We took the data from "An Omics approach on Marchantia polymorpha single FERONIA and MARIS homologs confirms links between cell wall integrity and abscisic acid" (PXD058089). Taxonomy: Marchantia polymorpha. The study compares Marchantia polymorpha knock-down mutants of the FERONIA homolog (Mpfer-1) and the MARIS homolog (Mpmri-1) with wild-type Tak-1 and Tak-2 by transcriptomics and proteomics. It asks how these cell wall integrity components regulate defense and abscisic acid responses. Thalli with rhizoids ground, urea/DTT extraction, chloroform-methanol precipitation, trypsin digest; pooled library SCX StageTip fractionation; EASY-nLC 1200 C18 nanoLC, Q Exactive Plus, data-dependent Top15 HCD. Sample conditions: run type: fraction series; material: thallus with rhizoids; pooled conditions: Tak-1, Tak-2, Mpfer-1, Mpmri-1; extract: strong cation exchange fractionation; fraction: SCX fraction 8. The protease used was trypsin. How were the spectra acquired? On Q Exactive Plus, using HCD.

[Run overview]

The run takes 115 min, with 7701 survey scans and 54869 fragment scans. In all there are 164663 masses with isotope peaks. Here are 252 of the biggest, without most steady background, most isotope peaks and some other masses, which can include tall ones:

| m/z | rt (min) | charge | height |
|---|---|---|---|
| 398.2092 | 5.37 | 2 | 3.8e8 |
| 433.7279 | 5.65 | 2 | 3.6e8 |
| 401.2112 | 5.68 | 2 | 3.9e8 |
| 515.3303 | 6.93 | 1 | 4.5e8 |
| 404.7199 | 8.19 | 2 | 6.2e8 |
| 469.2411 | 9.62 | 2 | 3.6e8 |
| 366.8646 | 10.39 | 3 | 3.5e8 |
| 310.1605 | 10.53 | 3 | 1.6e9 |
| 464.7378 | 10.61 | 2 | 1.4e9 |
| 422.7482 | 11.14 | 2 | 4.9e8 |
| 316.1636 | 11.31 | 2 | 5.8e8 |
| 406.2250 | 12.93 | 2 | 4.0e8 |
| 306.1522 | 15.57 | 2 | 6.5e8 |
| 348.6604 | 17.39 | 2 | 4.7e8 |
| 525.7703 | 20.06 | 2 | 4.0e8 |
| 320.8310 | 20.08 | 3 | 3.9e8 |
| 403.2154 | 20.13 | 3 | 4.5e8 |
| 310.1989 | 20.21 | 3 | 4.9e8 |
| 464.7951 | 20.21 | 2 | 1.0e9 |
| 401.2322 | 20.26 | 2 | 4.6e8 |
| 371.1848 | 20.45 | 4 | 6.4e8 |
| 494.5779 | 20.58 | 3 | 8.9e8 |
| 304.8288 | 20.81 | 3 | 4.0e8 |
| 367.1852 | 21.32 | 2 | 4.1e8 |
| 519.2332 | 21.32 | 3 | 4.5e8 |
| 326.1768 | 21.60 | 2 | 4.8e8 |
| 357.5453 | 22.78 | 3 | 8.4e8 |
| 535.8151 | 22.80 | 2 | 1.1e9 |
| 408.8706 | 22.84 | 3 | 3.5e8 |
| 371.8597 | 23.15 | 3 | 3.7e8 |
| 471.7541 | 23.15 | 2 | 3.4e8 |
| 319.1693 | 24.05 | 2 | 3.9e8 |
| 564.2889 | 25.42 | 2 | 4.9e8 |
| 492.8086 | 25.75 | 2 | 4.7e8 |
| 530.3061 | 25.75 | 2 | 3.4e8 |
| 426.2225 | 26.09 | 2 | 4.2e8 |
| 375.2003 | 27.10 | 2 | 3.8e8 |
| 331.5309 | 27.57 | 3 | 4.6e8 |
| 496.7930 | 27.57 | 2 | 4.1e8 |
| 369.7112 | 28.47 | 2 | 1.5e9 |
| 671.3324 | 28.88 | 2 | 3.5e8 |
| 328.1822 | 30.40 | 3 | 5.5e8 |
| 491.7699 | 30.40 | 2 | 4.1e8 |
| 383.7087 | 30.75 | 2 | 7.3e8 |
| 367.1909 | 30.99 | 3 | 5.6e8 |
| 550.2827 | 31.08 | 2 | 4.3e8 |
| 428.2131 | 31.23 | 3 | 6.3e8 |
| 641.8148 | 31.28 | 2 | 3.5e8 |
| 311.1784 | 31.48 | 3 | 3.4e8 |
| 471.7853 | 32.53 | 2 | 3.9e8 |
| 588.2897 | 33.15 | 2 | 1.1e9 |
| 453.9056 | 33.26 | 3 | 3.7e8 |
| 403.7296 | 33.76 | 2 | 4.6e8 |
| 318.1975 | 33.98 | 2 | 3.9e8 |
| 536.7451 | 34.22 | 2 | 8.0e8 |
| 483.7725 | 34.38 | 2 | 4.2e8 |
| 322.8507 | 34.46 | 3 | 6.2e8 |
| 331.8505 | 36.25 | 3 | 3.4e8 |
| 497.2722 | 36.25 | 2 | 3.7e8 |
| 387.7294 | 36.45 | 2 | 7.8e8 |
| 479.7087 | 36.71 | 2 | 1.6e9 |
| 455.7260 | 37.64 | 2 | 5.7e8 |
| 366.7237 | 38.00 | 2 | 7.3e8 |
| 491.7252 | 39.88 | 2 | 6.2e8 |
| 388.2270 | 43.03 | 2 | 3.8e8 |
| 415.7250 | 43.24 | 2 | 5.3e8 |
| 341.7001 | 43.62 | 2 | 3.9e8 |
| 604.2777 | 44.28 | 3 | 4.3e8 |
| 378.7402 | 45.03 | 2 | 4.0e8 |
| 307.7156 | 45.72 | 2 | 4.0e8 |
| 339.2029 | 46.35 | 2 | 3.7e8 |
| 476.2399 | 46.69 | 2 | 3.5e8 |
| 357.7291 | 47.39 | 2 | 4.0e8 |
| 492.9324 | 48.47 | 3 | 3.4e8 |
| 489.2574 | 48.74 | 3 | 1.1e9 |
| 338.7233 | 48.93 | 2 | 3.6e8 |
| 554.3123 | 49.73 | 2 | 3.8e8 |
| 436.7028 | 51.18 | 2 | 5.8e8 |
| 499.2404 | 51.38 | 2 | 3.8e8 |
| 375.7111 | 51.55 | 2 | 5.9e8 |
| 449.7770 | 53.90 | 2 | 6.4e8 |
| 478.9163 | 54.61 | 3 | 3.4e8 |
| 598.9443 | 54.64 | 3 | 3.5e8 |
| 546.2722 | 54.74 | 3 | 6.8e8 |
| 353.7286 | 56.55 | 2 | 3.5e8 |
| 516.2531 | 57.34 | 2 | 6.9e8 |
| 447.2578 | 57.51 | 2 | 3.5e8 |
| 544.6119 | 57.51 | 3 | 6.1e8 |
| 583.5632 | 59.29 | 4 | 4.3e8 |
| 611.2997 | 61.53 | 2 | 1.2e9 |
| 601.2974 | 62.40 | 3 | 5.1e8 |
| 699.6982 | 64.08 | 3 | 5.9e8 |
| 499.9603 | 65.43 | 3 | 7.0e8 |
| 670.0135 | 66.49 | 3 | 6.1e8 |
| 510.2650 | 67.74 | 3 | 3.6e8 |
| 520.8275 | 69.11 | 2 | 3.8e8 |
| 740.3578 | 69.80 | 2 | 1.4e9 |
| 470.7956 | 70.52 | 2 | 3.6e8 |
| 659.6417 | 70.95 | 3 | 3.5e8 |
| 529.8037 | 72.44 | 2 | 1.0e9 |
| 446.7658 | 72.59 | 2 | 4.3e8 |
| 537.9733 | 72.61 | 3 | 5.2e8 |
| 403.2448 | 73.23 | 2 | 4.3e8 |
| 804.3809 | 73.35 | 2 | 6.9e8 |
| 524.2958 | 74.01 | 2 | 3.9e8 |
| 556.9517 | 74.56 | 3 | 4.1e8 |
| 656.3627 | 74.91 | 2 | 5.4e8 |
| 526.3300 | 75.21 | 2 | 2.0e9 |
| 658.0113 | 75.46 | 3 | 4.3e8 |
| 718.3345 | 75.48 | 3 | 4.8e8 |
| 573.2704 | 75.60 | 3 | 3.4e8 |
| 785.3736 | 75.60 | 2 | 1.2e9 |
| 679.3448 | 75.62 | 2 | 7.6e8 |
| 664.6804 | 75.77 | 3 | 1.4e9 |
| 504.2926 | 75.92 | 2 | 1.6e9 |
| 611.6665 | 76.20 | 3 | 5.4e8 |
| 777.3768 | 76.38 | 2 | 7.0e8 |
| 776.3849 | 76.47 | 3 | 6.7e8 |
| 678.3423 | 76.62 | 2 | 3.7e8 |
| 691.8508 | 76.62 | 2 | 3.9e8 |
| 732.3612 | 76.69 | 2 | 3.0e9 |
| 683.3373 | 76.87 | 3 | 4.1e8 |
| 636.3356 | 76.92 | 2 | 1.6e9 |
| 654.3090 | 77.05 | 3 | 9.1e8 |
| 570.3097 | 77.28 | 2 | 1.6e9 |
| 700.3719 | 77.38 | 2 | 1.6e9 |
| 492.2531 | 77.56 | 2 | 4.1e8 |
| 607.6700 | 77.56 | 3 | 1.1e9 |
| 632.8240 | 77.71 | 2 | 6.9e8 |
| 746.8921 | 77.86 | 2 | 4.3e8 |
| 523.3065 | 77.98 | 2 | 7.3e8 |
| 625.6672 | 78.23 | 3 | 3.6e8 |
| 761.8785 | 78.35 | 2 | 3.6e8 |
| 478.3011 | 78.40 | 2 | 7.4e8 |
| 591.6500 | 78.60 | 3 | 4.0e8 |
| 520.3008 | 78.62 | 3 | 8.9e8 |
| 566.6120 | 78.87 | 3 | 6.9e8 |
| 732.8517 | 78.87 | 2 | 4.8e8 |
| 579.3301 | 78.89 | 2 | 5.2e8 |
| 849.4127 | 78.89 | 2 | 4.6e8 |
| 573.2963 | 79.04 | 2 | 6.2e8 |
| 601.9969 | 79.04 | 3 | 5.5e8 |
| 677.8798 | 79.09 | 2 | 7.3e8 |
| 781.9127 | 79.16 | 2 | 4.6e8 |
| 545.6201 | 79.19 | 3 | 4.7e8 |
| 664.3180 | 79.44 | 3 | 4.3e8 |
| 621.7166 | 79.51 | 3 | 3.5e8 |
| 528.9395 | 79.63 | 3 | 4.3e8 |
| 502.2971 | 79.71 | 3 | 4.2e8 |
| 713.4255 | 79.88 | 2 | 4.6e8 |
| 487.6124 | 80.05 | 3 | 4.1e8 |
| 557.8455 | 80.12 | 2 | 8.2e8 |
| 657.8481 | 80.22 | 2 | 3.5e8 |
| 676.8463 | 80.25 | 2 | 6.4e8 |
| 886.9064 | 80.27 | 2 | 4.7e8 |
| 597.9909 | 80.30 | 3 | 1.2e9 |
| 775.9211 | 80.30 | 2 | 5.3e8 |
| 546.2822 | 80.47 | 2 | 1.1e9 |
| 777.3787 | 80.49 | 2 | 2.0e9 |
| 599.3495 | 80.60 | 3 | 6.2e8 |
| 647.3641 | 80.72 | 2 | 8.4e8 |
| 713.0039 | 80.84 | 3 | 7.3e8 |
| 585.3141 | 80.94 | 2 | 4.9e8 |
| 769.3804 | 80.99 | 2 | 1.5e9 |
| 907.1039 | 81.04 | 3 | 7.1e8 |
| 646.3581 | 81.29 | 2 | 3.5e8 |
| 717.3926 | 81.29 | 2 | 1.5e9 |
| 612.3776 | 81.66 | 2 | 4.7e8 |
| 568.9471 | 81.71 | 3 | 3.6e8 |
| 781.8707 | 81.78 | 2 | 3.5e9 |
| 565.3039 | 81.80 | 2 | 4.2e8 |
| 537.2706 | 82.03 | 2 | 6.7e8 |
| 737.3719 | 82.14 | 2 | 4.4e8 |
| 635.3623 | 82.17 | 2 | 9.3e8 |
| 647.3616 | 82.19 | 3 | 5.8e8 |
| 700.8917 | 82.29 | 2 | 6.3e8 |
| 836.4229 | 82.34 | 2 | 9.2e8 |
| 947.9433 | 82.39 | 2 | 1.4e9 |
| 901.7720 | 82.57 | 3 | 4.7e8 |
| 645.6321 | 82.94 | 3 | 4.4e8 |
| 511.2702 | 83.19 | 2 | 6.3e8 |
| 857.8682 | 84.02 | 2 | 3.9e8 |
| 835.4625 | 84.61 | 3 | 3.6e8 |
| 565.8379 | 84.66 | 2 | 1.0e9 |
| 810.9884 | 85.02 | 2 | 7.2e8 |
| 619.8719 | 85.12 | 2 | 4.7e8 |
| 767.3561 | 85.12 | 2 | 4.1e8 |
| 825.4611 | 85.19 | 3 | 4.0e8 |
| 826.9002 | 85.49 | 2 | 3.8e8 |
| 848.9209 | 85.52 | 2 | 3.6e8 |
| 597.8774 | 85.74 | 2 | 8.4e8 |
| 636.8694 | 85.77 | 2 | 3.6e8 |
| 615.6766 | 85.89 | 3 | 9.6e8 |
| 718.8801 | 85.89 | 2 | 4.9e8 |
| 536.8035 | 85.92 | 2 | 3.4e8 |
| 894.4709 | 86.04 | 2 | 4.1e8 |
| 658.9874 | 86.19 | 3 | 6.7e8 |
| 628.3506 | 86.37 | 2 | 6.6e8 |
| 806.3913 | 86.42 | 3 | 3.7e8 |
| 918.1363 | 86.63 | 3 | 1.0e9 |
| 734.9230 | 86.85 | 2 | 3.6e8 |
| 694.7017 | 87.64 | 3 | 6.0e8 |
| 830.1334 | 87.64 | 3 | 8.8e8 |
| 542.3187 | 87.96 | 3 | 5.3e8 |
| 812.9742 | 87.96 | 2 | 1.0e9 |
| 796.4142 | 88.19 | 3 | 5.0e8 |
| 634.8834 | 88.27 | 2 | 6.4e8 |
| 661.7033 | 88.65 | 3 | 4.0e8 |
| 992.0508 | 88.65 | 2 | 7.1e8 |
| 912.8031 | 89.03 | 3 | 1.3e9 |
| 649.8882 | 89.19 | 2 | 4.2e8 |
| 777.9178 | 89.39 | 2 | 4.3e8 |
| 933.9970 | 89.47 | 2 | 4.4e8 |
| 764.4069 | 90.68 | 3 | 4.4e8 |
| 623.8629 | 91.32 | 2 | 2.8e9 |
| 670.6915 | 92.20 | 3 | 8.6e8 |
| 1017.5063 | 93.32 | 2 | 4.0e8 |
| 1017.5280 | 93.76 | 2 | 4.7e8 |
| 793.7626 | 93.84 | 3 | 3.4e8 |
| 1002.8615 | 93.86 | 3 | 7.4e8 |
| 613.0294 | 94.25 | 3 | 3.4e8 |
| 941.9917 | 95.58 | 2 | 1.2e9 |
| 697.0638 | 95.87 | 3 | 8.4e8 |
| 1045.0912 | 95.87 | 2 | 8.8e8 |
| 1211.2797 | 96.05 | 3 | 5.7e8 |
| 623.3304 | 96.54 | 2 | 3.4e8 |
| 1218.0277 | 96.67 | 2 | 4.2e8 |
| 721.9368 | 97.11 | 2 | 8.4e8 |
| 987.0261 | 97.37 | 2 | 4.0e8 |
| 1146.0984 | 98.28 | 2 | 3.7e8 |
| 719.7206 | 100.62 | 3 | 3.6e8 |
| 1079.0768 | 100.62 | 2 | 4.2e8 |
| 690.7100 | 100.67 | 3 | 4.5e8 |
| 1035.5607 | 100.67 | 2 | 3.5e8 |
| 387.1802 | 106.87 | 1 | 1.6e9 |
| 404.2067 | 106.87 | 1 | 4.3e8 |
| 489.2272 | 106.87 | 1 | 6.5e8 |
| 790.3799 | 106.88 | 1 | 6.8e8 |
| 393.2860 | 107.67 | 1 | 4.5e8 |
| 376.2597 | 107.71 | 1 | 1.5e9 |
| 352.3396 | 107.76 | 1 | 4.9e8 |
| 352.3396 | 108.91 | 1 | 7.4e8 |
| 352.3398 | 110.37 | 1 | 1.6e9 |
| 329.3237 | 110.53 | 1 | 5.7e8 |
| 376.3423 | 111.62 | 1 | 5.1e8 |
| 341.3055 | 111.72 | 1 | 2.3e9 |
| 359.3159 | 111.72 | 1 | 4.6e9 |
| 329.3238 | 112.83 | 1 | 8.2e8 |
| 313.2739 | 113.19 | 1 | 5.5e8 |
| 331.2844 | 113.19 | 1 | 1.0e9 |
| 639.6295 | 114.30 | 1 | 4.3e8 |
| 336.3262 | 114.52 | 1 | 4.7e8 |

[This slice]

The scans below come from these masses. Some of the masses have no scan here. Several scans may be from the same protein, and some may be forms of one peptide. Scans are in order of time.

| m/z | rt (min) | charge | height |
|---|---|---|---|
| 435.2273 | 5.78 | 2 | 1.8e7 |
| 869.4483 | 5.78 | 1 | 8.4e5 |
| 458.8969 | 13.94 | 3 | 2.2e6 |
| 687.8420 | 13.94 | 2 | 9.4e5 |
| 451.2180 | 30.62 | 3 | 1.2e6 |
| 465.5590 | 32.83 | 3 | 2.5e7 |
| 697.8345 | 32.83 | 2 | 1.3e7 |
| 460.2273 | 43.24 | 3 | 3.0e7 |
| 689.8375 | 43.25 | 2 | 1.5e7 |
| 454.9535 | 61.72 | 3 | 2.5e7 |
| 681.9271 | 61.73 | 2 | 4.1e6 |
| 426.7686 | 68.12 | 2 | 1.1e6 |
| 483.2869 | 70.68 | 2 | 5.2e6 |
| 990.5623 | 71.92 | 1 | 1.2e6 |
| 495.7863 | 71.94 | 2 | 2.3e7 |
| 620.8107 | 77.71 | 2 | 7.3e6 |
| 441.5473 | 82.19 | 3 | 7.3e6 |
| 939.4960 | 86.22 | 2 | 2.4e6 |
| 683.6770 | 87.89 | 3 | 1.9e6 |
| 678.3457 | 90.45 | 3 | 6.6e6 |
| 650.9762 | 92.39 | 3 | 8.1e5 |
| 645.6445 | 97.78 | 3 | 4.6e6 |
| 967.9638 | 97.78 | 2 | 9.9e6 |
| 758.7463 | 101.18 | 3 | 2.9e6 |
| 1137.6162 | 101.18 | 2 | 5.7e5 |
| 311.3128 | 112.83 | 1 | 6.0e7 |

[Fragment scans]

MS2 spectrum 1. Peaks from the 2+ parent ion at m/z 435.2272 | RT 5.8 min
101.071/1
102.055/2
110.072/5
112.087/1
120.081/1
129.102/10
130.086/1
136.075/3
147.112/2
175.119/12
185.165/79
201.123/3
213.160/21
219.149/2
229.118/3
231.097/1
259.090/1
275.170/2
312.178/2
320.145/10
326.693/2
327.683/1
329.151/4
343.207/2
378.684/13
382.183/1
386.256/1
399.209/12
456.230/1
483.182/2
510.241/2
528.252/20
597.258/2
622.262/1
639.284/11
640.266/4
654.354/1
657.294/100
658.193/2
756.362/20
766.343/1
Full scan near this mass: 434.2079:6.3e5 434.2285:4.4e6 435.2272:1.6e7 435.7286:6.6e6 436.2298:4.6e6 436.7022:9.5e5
Peak identities:
175.119 y1
312.178 y2
399.209 y3
528.252 y4
657.294 y5
329.151 y5^2
756.362 y6
378.684 y6^2
213.160 b2
382.183 y3-17
510.241 y4-18
639.284 y5-18
640.266 y5-17
320.145 y5-18^2
185.165 a2
201.123 VE-28 internal
229.118 VE internal
231.097 EE-28 internal
259.090 EE internal
483.182 EESH internal
102.055 Imm-E
110.072 Imm-H
112.087 Imm-R-17
Rank 1: LVEESHR (0.99)
Protein: Ubiquitin thioesterase OTU (AXG93_2528s1530, A0A176WNU7)

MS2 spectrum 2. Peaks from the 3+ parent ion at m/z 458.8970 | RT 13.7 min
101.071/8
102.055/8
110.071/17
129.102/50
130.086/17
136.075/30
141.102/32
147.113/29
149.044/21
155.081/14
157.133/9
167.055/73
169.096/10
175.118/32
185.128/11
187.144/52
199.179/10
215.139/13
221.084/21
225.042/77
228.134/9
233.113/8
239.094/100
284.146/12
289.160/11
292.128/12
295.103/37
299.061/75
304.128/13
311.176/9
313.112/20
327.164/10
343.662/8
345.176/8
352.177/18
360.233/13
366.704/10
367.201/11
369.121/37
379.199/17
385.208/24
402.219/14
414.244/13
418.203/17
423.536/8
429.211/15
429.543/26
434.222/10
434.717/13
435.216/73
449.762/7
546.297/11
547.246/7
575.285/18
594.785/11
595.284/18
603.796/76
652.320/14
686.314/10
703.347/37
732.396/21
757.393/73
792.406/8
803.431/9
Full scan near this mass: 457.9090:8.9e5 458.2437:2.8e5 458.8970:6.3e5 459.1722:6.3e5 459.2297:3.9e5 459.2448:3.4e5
Peak identities:
175.118 y1
289.160 y2
418.203 y3
546.297 y4
757.393 y6
379.199 y6^2
575.285 y9^2
603.796 y10^2
652.320 y11^2
435.216 y11^3
169.096 b2
327.164 b4
434.222 y7-18^2
434.717 y7-17^2
594.785 y10-18^2
595.284 y10-17^2
141.102 a2
547.246 PGTYQ internal
101.071 Imm-Q
102.055 Imm-E
136.075 Imm-Y
Rank 1: APGTYQPNKENR (0.99)
Protein: Dirigent protein (Mp_5g16910, A0AAF6BJ45)

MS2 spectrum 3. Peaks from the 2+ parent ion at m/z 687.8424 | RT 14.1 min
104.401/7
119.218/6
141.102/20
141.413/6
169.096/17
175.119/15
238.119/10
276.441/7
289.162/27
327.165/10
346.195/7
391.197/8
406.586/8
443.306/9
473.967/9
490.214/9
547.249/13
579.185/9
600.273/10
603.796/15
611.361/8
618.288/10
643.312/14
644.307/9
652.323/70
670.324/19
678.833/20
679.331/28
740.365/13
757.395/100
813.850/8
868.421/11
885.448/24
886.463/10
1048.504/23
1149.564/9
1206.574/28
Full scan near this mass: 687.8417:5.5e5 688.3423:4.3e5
Same neutral mass as scan 2, at another charge and at about the same time. Recurring here: that scan's b2, b4, y1, y2, y6, y10^2 and y11^2.
Peak identities:
175.119 y1
289.162 y2
757.395 y6
885.448 y7
1149.564 y9
1206.574 y10
603.796 y10^2
652.323 y11^2
169.096 b2
327.165 b4
618.288 b6
643.312 y5-17
740.365 y6-17
868.421 y7-17
600.273 b6-18
141.102 a2
678.833 precursor-18^2
679.331 precursor-17^2
547.249 PGTYQ internal
644.307 PGTYQP internal
Rank 1: APGTYQPNKENR (0.99)
Protein: Dirigent protein (Mp_5g16910, A0AAF6BJ45)

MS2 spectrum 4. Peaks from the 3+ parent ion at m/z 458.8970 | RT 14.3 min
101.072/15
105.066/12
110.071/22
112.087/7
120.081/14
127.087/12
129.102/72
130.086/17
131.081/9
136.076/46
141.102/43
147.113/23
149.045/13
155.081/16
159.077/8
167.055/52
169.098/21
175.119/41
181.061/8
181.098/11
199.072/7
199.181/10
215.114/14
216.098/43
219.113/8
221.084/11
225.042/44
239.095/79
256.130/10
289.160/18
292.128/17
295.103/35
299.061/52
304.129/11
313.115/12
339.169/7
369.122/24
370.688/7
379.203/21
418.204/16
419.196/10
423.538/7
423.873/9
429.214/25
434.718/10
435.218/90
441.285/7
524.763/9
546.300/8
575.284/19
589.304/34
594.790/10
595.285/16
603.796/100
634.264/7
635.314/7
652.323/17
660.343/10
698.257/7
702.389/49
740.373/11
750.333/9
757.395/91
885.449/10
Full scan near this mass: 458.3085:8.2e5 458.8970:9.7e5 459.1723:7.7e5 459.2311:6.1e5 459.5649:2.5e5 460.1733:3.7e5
Same precursor as scan 2. The peaks in common include that scan's y3, y4, y6, y6^2, y9^2, y10^2, y11^2 and y11^3.
Peak identities:
175.119 y1
289.160 y2
418.204 y3
546.300 y4
660.343 y5
757.395 y6
379.203 y6^2
885.449 y7
524.763 y8^2
575.284 y9^2
603.796 y10^2
652.323 y11^2
435.218 y11^3
169.098 b2
740.373 y6-17
370.688 y6-17^2
434.718 y7-17^2
594.790 y10-18^2
595.285 y10-17^2
141.102 a2
256.130 PGT internal
419.196 PGTY internal
101.072 Imm-Q
112.087 Imm-R-17
136.076 Imm-Y
Rank 1: APGTYQPNKENR (0.99)
Protein: Dirigent protein (Mp_5g16910, A0AAF6BJ45)

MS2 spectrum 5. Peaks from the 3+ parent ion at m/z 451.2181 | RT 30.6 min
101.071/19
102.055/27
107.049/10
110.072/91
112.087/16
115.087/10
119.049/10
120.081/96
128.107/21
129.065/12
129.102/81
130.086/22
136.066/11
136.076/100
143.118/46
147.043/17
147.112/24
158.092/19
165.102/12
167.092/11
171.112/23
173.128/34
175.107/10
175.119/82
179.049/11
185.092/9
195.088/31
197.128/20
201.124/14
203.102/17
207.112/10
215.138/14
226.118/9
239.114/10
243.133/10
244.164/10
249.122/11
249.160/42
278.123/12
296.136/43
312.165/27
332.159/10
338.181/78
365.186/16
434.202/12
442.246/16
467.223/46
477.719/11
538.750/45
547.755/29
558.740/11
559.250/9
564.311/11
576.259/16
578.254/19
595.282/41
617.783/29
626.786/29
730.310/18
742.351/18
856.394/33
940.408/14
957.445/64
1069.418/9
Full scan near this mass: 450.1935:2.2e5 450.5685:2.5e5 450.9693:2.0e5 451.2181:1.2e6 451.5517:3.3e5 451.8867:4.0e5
Peak identities:
175.119 y1
338.181 y2
467.223 y3
595.282 y4
742.351 y5
856.394 y6
957.445 y7
547.755 y8^2
576.259 y9^2
626.786 y10^2
201.124 b2
158.092 y1-17
578.254 y4-17
940.408 y7-17
538.750 y8-18^2
617.783 y10-18^2
173.128 a2
167.092 GH-28 internal
195.088 GH internal
239.114 HT internal
278.123 TGH-18 internal
296.136 TGH internal
101.071 Imm-Q
102.055 Imm-E
110.072 Imm-H
112.087 Imm-R-17
120.081 Imm-F
136.076 Imm-Y
Rank 1: VTGHTNFQEYR (0.99)
Protein: Ubiquitin thioesterase OTU (AXG93_2528s1530, A0A176WNU7)

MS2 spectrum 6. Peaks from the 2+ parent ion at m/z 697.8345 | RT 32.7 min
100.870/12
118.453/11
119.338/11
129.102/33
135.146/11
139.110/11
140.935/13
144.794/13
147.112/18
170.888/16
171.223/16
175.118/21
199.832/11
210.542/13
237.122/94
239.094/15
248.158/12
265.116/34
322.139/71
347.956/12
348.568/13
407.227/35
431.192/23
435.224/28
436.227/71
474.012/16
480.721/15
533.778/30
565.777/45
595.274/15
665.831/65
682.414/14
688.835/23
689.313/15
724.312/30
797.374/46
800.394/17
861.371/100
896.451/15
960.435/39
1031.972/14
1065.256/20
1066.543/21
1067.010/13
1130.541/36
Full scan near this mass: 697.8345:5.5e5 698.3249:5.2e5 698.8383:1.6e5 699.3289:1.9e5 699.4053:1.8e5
Peak identities:
147.112 y1
248.158 y2
595.274 y5
724.312 y6
861.371 y7
431.192 y7^2
960.435 y8
480.721 y8^2
1130.541 y10
565.777 y10^2
265.116 b2
322.139 b3
435.224 b4
800.394 b7
129.102 y1-18
797.374 y7-64
1066.543 y10-64
533.778 y10-64^2
237.122 a2
407.227 a4
665.831 precursor-64^2
688.835 precursor-18^2
689.313 precursor-17^2
Rank 1: TYGLVHEEAM[Oxidation]TK (0.99)
Protein: Eukaryotic translation initiation factor 3 subunit M (AXG93_4123s1330, A0A176WJM5)

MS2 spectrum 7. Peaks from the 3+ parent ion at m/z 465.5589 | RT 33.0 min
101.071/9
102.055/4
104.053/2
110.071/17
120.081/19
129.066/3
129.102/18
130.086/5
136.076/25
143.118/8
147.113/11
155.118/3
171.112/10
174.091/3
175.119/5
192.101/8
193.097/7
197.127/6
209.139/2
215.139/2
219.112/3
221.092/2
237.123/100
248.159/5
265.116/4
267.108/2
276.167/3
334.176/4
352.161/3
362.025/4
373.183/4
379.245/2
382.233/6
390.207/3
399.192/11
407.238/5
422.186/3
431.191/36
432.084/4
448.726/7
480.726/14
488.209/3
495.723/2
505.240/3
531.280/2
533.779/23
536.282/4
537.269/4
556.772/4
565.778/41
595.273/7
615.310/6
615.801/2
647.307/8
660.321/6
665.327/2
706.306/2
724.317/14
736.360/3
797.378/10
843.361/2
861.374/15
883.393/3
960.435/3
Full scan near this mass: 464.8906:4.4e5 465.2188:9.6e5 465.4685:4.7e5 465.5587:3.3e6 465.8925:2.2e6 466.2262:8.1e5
Same neutral mass as scan 6, at another charge and at about the same time. Shared peaks include scan 6's y2, y5, y6, y7, y7^2, y8, y8^2 and y10^2.
Peak identities:
147.113 y1
248.159 y2
595.273 y5
724.317 y6
861.374 y7
431.191 y7^2
960.435 y8
480.726 y8^2
537.269 y9^2
565.778 y10^2
647.307 y11^2
265.116 b2
129.102 y1-18
130.086 y1-17
660.321 y6-64
706.306 y6-18
797.378 y7-64
843.361 y7-18
399.192 y7-64^2
422.186 y7-18^2
448.726 y8-64^2
533.779 y10-64^2
556.772 y10-18^2
615.310 y11-64^2
237.123 a2
143.118 GL-28 internal
171.112 GL internal
193.097 YG-28 internal
221.092 YG internal
267.108 HE internal
334.176 YGL internal
407.238 GLVH internal
102.055 Imm-E
104.053 Imm-M
110.071 Imm-H
136.076 Imm-Y
Rank 1: TYGLVHEEAM[Oxidation]TK (0.99)
Protein: Eukaryotic translation initiation factor 3 subunit M (AXG93_4123s1330, A0A176WJM5)

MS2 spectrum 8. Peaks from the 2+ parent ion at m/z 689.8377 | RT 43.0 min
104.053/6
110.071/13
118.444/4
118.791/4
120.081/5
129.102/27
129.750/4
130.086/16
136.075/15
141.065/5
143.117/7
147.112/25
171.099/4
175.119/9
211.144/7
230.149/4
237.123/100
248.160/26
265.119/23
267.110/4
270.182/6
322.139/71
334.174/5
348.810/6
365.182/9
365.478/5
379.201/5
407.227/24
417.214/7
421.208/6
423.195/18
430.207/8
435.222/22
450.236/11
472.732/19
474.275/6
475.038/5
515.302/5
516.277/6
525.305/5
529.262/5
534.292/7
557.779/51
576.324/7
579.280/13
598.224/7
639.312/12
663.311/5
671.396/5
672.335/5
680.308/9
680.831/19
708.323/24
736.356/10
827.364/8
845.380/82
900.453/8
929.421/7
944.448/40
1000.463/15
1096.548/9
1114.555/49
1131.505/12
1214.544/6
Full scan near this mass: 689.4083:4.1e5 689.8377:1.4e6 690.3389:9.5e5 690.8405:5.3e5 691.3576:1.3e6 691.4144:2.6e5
Relative to scan 6, this peptide measures about 15.99 Da lighter. The peaks in common include that scan's b2, b3, b4, y1 and y2. Shifted by that mass, divided by the ion's charge: that scan's y5 to 579.280, y6 to 708.323, y7 to 845.380, y7^2 to 423.195, y8 to 944.448.
Peak identities:
147.112 y1
248.160 y2
379.201 y3
450.236 y4
579.280 y5
708.323 y6
845.380 y7
423.195 y7^2
944.448 y8
472.732 y8^2
1114.555 y10
557.779 y10^2
639.312 y11^2
265.119 b2
322.139 b3
435.222 b4
534.292 b5
1000.463 b9
1131.505 b10
129.102 y1-18
130.086 y1-17
230.149 y2-18
827.364 y7-18
1096.548 y10-18
417.214 b4-18
516.277 b5-18
1214.544 b11-18
237.123 a2
407.227 a4
680.831 precursor-18^2
267.110 HE internal
270.182 GLV internal
334.174 YGL internal
104.053 Imm-M
110.071 Imm-H
136.075 Imm-Y
Rank 1: TYGLVHEEAMTK (0.99)
Protein: Eukaryotic translation initiation factor 3 subunit M (AXG93_4123s1330, A0A176WJM5)

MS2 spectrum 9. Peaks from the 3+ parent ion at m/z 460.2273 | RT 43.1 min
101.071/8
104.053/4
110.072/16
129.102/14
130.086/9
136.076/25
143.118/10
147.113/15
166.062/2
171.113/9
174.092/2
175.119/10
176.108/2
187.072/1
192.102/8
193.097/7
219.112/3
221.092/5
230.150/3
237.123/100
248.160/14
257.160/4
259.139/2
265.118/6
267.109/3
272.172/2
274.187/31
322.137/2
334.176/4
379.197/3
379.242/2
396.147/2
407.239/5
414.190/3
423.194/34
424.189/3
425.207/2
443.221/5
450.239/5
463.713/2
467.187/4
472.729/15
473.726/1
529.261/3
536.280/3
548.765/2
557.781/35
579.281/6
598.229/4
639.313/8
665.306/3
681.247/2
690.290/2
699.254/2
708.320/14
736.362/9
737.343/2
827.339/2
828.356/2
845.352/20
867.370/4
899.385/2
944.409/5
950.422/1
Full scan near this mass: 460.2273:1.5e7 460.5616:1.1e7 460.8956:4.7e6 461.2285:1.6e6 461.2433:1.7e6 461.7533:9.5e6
The same neutral mass as scan 8, at another charge and at about the same time. Shared peaks include that scan's y3, y4, y5, y6, y7^2, y8^2, y10^2 and y11^2.
Peak identities:
147.113 y1
248.160 y2
379.197 y3
450.239 y4
579.281 y5
708.320 y6
423.194 y7^2
472.729 y8^2
557.781 y10^2
639.313 y11^2
265.118 b2
322.137 b3
129.102 y1-18
130.086 y1-17
230.150 y2-18
828.356 y7-17
414.190 y7-18^2
237.123 a2
143.118 GL-28 internal
171.113 GL internal
193.097 YG-28 internal
221.092 YG internal
267.109 HE internal
334.176 YGL internal
407.239 GLVH internal
467.187 HEEA internal
104.053 Imm-M
110.072 Imm-H
136.076 Imm-Y
Rank 1: TYGLVHEEAMTK (0.99)
Protein: Eukaryotic translation initiation factor 3 subunit M (AXG93_4123s1330, A0A176WJM5)

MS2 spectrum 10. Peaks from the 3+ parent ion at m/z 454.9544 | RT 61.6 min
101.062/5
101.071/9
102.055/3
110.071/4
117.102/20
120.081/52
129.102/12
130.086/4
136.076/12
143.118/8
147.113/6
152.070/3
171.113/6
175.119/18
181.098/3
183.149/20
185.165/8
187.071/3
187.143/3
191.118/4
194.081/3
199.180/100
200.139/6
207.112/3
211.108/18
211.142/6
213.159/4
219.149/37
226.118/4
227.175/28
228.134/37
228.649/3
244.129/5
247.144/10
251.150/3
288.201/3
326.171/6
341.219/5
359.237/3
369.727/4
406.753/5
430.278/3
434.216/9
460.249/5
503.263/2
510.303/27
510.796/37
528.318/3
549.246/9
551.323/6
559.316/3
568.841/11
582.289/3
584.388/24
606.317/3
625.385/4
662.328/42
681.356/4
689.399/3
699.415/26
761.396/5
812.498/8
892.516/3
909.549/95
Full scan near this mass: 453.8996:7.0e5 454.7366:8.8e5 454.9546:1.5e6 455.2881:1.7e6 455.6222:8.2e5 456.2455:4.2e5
Peak identities:
175.119 y1
288.201 y2
359.237 y3
228.649 y4^2
584.388 y5
699.415 y6
812.498 y7
406.753 y7^2
909.549 y8
568.841 y10^2
625.385 y11^2
227.175 b2
892.516 y8-17
510.303 y9-18^2
510.796 y9-17^2
199.180 a2
183.149 PI-28 internal
185.165 IV-28 internal
200.139 VQ-28 internal
211.142 PI internal
213.159 IV internal
226.118 QP internal
228.134 VQ internal
244.129 DK internal
326.171 PID internal
341.219 IVQ internal
101.071 Imm-Q
Rank 1: LIVQPIDKPALR (0.99)
Protein: Eukaryotic translation initiation factor 3 subunit M (AXG93_4123s1330, A0A176WJM5)

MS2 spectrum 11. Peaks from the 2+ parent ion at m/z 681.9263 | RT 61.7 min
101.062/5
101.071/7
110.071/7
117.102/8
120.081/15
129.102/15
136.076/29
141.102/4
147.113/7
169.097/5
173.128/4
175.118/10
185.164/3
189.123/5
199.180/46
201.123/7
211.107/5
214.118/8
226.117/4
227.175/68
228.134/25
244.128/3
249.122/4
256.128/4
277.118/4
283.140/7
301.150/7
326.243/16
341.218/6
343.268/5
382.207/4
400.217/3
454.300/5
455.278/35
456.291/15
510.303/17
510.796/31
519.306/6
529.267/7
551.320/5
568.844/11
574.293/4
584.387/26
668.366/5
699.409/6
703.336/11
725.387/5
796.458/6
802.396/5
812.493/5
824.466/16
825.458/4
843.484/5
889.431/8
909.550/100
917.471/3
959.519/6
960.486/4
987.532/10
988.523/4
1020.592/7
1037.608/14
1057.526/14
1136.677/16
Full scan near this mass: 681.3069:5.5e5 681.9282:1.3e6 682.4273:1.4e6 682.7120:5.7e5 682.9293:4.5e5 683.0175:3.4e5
The same neutral mass as scan 10, at another charge and at about the same time. Recurring here: that scan's b2, y1, y5, y6, y7, y8 and y10^2.
Peak identities:
175.118 y1
456.291 y4
584.387 y5
699.409 y6
812.493 y7
909.550 y8
455.278 y8^2
1037.608 y9
519.306 y9^2
1136.677 y10
568.844 y10^2
227.175 b2
326.243 b3
454.300 b4
510.303 y9-18^2
510.796 y9-17^2
199.180 a2
141.102 PA-28 internal
169.097 PA internal
226.117 QP internal
228.134 VQ internal
244.128 DK internal
341.218 IVQ internal
551.320 PIDKP internal
101.071 Imm-Q
Rank 1: LIVQPIDKPALR (0.99)
Protein: Eukaryotic translation initiation factor 3 subunit M (AXG93_4123s1330, A0A176WJM5)

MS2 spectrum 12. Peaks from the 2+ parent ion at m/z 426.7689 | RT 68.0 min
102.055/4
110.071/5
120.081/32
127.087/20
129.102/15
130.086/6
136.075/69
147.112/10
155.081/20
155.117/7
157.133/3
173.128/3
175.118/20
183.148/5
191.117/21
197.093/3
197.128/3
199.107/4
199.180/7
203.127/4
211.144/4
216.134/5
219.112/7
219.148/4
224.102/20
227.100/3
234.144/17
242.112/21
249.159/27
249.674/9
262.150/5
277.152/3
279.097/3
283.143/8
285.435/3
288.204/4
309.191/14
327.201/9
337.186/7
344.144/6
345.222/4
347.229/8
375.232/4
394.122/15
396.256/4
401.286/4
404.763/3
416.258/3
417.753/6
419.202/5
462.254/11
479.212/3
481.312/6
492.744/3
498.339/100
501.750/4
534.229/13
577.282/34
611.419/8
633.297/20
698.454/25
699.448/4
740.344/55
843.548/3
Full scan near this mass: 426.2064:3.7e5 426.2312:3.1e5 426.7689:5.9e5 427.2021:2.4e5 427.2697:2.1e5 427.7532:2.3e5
Peak identities:
175.118 y1
288.204 y2
401.286 y3
498.339 y4
249.674 y4^2
611.419 y5
698.454 y6
155.081 b2
242.112 b3
481.312 y4-17
224.102 b3-18
337.186 b4-18
127.087 a2
Rank 1: GPSIPILR (0.99)
Protein: amino-acid N-acetyltransferase (Mp_4g13070, A0AAF6B9E6)

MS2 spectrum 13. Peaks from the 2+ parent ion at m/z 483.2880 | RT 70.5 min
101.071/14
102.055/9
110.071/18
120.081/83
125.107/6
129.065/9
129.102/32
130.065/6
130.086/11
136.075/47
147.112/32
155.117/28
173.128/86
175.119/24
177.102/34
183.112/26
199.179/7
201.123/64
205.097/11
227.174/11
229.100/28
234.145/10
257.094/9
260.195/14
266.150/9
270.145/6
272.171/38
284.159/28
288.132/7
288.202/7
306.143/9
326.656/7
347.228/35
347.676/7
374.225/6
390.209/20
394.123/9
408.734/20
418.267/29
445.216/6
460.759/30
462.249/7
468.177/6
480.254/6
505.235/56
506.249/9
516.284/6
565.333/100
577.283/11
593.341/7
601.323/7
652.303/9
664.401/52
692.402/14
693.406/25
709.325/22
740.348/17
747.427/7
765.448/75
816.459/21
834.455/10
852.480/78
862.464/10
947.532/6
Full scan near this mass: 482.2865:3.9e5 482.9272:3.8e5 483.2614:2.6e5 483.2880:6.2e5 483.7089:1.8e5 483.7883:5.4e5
Peak identities:
147.112 y1
260.195 y2
347.228 y3
418.267 y4
565.333 y5
664.401 y6
765.448 y7
852.480 y8
201.123 b2
129.102 y1-18
130.086 y1-17
374.225 y7-18^2
183.112 b2-18
284.159 b3-18
173.128 a2
288.132 FAS-18 internal
306.143 FAS internal
120.081 Imm-F
Rank 1: LSTVFASLK (0.99)
Protein: SM/Sec1-family protein (AXG93_4831s1540, A0A176WAF1)

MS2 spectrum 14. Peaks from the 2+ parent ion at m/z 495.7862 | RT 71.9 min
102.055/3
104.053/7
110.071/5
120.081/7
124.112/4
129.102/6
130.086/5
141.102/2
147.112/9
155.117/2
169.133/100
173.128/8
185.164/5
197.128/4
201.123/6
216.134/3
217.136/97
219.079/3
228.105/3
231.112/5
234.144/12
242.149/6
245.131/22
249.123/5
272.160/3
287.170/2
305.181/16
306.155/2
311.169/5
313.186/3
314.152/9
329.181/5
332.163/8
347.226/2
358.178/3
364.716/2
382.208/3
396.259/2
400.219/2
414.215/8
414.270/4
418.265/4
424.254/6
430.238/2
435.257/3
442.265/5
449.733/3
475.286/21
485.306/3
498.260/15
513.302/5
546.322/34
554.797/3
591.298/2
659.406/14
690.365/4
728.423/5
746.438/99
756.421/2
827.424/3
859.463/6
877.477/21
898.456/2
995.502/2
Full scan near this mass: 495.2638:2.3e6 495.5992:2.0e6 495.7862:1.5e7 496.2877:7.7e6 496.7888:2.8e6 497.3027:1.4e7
Peak identities:
147.112 y1
234.144 y2
305.181 y3
418.265 y4
475.286 y5
546.322 y6
659.406 y7
746.438 y8
877.477 y9
245.131 b2
332.163 b3
129.102 y1-18
130.086 y1-17
216.134 y2-18
287.170 y3-18
728.423 y8-18
364.716 y8-18^2
859.463 y9-18
430.238 y9-18^2
314.152 b3-18
217.136 a2
173.128 SL-28 internal
201.123 SL internal
219.079 MS internal
242.149 LAG internal
272.160 SLA internal
313.186 AGLA internal
329.181 SLAG internal
104.053 Imm-M
Rank 1: LMSLAGLASK (0.99)
Protein: Eukaryotic translation initiation factor 3 subunit M (AXG93_4123s1330, A0A176WJM5)

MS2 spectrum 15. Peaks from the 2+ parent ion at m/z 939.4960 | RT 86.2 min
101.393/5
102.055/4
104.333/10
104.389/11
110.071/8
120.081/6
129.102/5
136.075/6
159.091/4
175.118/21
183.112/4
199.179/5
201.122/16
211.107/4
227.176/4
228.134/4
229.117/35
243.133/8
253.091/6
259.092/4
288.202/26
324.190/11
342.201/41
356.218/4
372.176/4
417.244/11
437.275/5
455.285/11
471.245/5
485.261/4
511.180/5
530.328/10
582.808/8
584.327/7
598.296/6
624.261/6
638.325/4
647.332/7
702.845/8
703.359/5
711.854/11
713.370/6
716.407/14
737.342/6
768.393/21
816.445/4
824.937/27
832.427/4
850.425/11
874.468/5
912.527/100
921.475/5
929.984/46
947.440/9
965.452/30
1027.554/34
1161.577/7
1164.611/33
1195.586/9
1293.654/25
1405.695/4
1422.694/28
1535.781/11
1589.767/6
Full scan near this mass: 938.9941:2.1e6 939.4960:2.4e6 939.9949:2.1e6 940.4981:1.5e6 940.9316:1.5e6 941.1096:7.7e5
Peak identities:
175.118 y1
288.202 y2
417.244 y3
530.328 y4
716.407 y5
912.527 y7
1027.554 y8
1164.611 y9
582.808 y9^2
1293.654 y10
647.332 y10^2
1422.694 y11
711.854 y11^2
1535.781 y12
768.393 y12^2
824.937 y13^2
874.468 y14^2
229.117 b2
342.201 b3
455.285 b4
584.327 b5
713.370 b6
850.425 b7
965.452 b8
1161.577 b10
1589.767 b13
638.325 y10-18^2
702.845 y11-18^2
211.107 b2-18
324.190 b3-18
437.275 b4-18
947.440 b8-18
102.055 a1
201.122 a2
929.984 precursor-18^2
199.179 LL-28 internal
227.176 LL internal
243.133 LE internal
253.091 HD internal
259.092 EE internal
356.218 LLE internal
372.176 LEE internal
485.261 LLEE internal
511.180 EEHD internal
110.071 Imm-H
159.091 Imm-W
Rank 1: EVLLEEHDPVWLELR selected as M+1 (0.99)
Protein: SM/Sec1-family protein (AXG93_4831s1540, A0A176WAF1)

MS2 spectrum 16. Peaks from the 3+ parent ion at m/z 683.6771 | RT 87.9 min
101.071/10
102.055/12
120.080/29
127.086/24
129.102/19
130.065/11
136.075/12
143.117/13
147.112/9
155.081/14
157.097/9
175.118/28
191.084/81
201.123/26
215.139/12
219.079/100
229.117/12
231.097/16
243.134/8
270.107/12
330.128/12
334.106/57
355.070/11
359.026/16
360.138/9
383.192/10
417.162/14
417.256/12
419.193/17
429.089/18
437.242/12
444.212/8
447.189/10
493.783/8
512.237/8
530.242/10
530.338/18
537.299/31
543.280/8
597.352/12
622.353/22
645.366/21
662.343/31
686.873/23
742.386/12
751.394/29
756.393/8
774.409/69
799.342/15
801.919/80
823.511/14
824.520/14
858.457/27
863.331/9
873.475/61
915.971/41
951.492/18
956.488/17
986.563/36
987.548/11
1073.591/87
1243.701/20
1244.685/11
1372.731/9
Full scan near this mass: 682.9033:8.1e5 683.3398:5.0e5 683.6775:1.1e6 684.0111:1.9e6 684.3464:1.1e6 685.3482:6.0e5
Peak identities:
175.118 y1
417.256 y3
530.338 y4
645.366 y5
774.409 y6
873.475 y7
437.242 y7^2
986.563 y8
493.783 y8^2
1073.591 y9
537.299 y9^2
1243.701 y11
622.353 y11^2
1372.731 y12
686.873 y12^2
751.394 y13^2
801.919 y14^2
858.457 y15^2
915.971 y16^2
951.492 y17^2
219.079 b2
334.106 b3
447.189 b4
756.393 y6-18
742.386 y13-18^2
155.081 b2-64
270.107 b3-64
383.192 b4-64
799.342 b8-64
191.084 a2
419.193 a4
662.343 precursor-64^3
201.123 IS internal
215.139 IT internal
229.117 DI internal
231.097 TE internal
360.138 TEE internal
417.162 TEEG internal
102.055 Imm-E
Rank 1: M[Oxidation]ADITEEGISLVEDLNKR (0.99)
Protein: SM/Sec1-family protein (AXG93_4831s1540, A0A176WAF1)

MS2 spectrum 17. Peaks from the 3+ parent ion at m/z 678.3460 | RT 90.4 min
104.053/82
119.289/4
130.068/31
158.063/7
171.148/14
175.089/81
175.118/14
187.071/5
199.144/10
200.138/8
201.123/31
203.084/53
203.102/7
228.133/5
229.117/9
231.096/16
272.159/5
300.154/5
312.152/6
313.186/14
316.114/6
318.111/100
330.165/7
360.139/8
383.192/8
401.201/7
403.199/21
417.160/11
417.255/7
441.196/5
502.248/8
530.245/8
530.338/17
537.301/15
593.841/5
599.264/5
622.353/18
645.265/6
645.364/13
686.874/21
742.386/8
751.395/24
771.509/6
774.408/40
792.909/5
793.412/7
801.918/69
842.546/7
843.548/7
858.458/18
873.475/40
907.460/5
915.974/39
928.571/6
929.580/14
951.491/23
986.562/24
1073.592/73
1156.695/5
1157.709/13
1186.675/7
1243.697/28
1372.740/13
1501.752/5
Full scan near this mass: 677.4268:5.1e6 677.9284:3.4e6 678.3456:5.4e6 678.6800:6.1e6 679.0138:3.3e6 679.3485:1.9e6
Relative to scan 16, the neutral mass is about 15.99 Da lighter. Shared peaks include that scan's y11^2, y12, y12^2, y13^2, y14^2, y15^2, y16^2 and y17^2. Shifted by that mass: that scan's b2 to 203.084, b3 to 318.111.
Peak identities:
175.118 y1
417.255 y3
530.338 y4
645.364 y5
774.408 y6
873.475 y7
986.562 y8
1073.592 y9
537.301 y9^2
1186.675 y10
593.841 y10^2
1243.697 y11
622.353 y11^2
1372.740 y12
686.874 y12^2
751.395 y13^2
801.918 y14^2
858.458 y15^2
915.974 y16^2
951.491 y17^2
203.084 b2
318.111 b3
742.386 y13-18^2
792.909 y14-18^2
907.460 y16-17^2
175.089 a2
187.071 AD internal
200.138 LN-28 internal
201.123 IS internal
203.102 TE-28 internal
228.133 LN internal
229.117 DI internal
231.096 TE internal
300.154 ADI internal
312.152 DIT-18 internal
316.114 EEG internal
330.165 DIT internal
360.139 TEE internal
401.201 ADIT internal
417.160 TEEG internal
104.053 Imm-M
793.412 y14-18^2+i
Rank 1: MADITEEGISLVEDLNKR (0.99)
Protein: SM/Sec1-family protein (AXG93_4831s1540, A0A176WAF1)

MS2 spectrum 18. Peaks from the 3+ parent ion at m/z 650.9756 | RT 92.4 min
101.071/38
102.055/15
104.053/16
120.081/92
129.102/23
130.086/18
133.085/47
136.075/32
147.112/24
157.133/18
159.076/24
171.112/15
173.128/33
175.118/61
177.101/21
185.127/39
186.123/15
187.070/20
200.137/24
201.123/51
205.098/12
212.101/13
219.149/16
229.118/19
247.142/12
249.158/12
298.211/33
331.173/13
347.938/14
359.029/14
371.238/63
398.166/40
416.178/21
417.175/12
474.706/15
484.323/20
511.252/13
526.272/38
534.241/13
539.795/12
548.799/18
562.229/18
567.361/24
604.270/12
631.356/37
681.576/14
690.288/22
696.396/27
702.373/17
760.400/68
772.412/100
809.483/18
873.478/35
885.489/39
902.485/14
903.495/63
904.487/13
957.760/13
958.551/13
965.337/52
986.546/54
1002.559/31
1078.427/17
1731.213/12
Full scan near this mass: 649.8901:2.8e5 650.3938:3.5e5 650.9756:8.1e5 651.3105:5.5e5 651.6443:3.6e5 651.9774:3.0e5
Peak identities:
175.118 y1
371.238 y3
186.123 y3^2
484.323 y4
631.356 y5
760.400 y6
873.478 y7
562.229 b5
690.288 b6
965.337 b8
1078.427 b9
567.361 y5-64
696.396 y6-64
809.483 y7-64
101.071 Imm-Q
102.055 Imm-E
104.053 Imm-M
120.081 Imm-F
Rank 1: APDMFQC[Carbamidomethyl]DLLEM[Oxidation]LPVR (0.98)
Protein: Eukaryotic translation initiation factor 3 subunit M (AXG93_4123s1330, A0A176WJM5)
Looks chimeric with: DAQTIFVFGFR, charge 2, m/z 650.84; its peaks: b2 187.070, b4 416.178, y4 526.272, y6 772.412, y7 885.489, y8 986.546

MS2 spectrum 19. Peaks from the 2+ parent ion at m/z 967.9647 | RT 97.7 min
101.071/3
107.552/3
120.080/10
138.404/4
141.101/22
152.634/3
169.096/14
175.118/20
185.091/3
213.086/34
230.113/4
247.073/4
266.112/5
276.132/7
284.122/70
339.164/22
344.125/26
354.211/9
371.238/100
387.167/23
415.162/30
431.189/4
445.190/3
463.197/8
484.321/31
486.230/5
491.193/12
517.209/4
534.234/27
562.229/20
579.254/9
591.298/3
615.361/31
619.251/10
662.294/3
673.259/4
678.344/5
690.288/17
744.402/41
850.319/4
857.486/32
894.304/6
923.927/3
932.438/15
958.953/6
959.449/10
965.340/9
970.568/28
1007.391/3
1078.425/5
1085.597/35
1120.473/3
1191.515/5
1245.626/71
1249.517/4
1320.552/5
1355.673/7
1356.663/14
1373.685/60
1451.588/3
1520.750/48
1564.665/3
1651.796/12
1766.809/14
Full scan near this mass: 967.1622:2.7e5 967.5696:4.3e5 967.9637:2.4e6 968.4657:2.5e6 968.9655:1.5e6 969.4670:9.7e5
Against scan 18, the neutral mass is about 15.99 Da lighter. Shared peaks include scan 18's b5, b6, b8, b9, y1, y3 and y4. Moved by the same mass: that scan's y5 to 615.361, y6 to 744.402, y7 to 857.486.
Peak identities:
175.118 y1
371.238 y3
484.321 y4
615.361 y5
744.402 y6
857.486 y7
970.568 y8
1085.597 y9
1245.626 y10
1373.685 y11
1520.750 y12
1651.796 y13
1766.809 y14
932.438 y15^2
169.096 b2
284.122 b3
415.162 b4
562.229 b5
690.288 b6
850.319 b7
965.340 b8
1078.425 b9
1191.515 b10
1320.552 b11
1451.588 b12
1564.665 b13
354.211 y3-17
1355.673 y11-18
1356.663 y11-17
678.344 y11-18^2
923.927 y15-17^2
266.112 b3-18
673.259 b6-17
141.101 a2
387.167 a4
534.234 a5
662.294 a6
958.953 precursor-18^2
959.449 precursor-17^2
185.091 PD-28 internal
213.086 PD internal
247.073 DM internal
276.132 FQ internal
344.125 PDM internal
491.193 PDMF internal
619.251 PDMFQ internal
101.071 Imm-Q
120.080 Imm-F
Rank 1: APDMFQC[Carbamidomethyl]DLLEMLPVR (0.99)
Protein: Eukaryotic translation initiation factor 3 subunit M (AXG93_4123s1330, A0A176WJM5)

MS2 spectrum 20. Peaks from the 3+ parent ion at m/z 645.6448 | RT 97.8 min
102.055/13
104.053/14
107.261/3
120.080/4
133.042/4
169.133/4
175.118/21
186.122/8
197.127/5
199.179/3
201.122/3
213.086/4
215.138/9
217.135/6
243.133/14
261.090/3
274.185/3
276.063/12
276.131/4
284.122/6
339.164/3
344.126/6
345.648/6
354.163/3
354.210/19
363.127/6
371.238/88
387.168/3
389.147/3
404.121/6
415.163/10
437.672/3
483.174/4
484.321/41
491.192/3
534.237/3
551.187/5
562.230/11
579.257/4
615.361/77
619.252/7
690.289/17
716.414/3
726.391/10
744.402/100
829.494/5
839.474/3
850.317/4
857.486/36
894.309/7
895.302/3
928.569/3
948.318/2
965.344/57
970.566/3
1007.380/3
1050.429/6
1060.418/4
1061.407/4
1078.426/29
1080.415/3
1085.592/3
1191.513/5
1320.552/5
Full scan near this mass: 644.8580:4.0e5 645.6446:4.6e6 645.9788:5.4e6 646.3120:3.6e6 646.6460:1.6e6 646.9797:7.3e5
The same neutral mass as scan 19, at another charge and at about the same time. Recurring here: that scan's y1, y3, y4, y5, y6, y7, y8 and y9.
Peak identities:
175.118 y1
274.185 y2
371.238 y3
186.122 y3^2
484.321 y4
615.361 y5
744.402 y6
857.486 y7
970.566 y8
1085.592 y9
284.122 b3
415.163 b4
562.230 b5
690.289 b6
850.317 b7
965.344 b8
1078.426 b9
1191.513 b10
1320.552 b11
354.210 y3-17
726.391 y6-18
839.474 y7-18
948.318 b8-17
1060.418 b9-18
1061.407 b9-17
387.168 a4
534.237 a5
1050.429 a9
169.133 PV-28 internal
197.127 PV internal
213.086 PD internal
215.138 LE-28 internal
243.133 LE internal
261.090 EM internal
276.063 C[Carbamidomethyl]D internal
276.131 FQ internal
344.126 PDM internal
389.147 C[Carbamidomethyl]DL internal
404.121 QC[Carbamidomethyl]D internal
491.192 PDMF internal
551.187 FQC[Carbamidomethyl]D internal
619.252 PDMFQ internal
102.055 Imm-E
104.053 Imm-M
120.080 Imm-F
133.042 Imm-C(cam)
Rank 1: APDMFQC[Carbamidomethyl]DLLEMLPVR (0.98)
Protein: Eukaryotic translation initiation factor 3 subunit M (AXG93_4123s1330, A0A176WJM5)

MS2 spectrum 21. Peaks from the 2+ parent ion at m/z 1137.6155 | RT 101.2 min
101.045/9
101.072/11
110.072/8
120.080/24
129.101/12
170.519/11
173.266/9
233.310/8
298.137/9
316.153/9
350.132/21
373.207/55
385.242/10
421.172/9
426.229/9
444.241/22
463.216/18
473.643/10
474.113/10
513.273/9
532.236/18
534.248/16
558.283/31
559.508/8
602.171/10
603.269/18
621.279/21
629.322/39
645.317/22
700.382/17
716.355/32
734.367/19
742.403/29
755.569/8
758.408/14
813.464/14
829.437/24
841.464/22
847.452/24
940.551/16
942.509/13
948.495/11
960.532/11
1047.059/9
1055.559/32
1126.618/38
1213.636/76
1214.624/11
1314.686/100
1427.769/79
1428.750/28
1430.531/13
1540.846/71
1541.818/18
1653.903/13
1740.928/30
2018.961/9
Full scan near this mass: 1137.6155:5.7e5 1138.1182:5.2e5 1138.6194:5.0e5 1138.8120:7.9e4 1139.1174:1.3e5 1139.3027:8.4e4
Peak identities:
373.207 y3
444.241 y4
558.283 y5
629.322 y6
742.403 y7
841.464 y8
940.551 y9
1055.559 y10
1126.618 y11
1213.636 y12
1314.686 y13
1427.769 y14
1540.846 y15
350.132 b3
463.216 b4
534.248 b5
621.279 b6
734.367 b7
847.452 b8
960.532 b9
129.101 y1-18
426.229 y4-18
603.269 b6-18
716.355 b7-18
829.437 b8-18
942.509 b9-18
298.137 APE internal
385.242 LASL internal
120.080 Imm-F
Rank 1: FSDLASLLLTSADVVLANAPEK (0.99)
Protein: Eukaryotic translation initiation factor 3 subunit M (AXG93_4123s1330, A0A176WJM5)

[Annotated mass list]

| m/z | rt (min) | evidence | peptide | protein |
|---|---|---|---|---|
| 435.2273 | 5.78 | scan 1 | LVEESHR | Ubiquitin thioesterase OTU (A0A176WNU7) |
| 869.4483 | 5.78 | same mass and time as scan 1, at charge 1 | LVEESHR | Ubiquitin thioesterase OTU (A0A176WNU7) |
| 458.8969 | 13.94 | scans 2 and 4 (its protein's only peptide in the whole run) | APGTYQPNKENR | Dirigent protein (A0AAF6BJ45) (rests on one peptide) |
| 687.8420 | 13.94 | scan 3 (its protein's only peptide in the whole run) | APGTYQPNKENR | Dirigent protein (A0AAF6BJ45) (rests on one peptide) |
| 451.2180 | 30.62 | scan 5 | VTGHTNFQEYR | Ubiquitin thioesterase OTU (A0A176WNU7) |
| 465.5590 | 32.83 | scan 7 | TYGLVHEEAM[Oxidation]TK | Eukaryotic translation initiation factor 3 subunit M (A0A176WJM5) |
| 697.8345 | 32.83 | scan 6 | TYGLVHEEAM[Oxidation]TK | Eukaryotic translation initiation factor 3 subunit M (A0A176WJM5) |
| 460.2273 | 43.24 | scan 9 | TYGLVHEEAMTK | Eukaryotic translation initiation factor 3 subunit M (A0A176WJM5) |
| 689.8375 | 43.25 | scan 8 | TYGLVHEEAMTK | Eukaryotic translation initiation factor 3 subunit M (A0A176WJM5) |
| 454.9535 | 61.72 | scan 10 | LIVQPIDKPALR | Eukaryotic translation initiation factor 3 subunit M (A0A176WJM5) |
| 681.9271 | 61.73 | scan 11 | LIVQPIDKPALR | Eukaryotic translation initiation factor 3 subunit M (A0A176WJM5) |
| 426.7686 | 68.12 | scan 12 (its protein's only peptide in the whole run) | GPSIPILR | amino-acid N-acetyltransferase (A0AAF6B9E6) (rests on one peptide) |
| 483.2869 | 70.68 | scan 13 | LSTVFASLK | SM/Sec1-family protein (A0A176WAF1) |
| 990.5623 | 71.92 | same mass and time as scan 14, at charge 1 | LMSLAGLASK | Eukaryotic translation initiation factor 3 subunit M (A0A176WJM5) |
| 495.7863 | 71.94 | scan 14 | LMSLAGLASK | Eukaryotic translation initiation factor 3 subunit M (A0A176WJM5) |
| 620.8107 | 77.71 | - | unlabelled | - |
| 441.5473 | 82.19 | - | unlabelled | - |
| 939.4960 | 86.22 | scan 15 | EVLLEEHDPVWLELR selected as M+1 | SM/Sec1-family protein (A0A176WAF1) |
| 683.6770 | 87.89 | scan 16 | M[Oxidation]ADITEEGISLVEDLNKR | SM/Sec1-family protein (A0A176WAF1) |
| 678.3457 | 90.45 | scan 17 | MADITEEGISLVEDLNKR | SM/Sec1-family protein (A0A176WAF1) |
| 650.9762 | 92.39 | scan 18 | APDMFQC[Carbamidomethyl]DLLEM[Oxidation]LPVR | Eukaryotic translation initiation factor 3 subunit M (A0A176WJM5) |
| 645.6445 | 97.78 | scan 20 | APDMFQC[Carbamidomethyl]DLLEMLPVR | Eukaryotic translation initiation factor 3 subunit M (A0A176WJM5) |
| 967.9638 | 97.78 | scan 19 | APDMFQC[Carbamidomethyl]DLLEMLPVR | Eukaryotic translation initiation factor 3 subunit M (A0A176WJM5) |
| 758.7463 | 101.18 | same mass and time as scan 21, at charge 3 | FSDLASLLLTSADVVLANAPEK | Eukaryotic translation initiation factor 3 subunit M (A0A176WJM5) |
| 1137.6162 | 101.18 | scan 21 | FSDLASLLLTSADVVLANAPEK | Eukaryotic translation initiation factor 3 subunit M (A0A176WJM5) |
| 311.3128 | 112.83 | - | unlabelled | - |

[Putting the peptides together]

- Scans 1 and 5: 2 peptides of Ubiquitin thioesterase OTU (AXG93_2528s1530, A0A176WNU7). These scans cover residues 231-237 and 270-280 of its 280 residues.
- Scans 6, 7, 8, 9, 10, 11, 14, 18, 19, 20 and 21: 5 peptides of Eukaryotic translation initiation factor 3 subunit M (AXG93_4123s1330, A0A176WJM5). These scans cover residues 53-74, 161-172, 287-302, 341-352 and 355-364 of its 464 residues.
- Scans 13, 15, 16 and 17: 3 peptides of SM/Sec1-family protein (AXG93_4831s1540, A0A176WAF1). These scans cover residues 59-76, 190-198 and 304-318 of its 663 residues.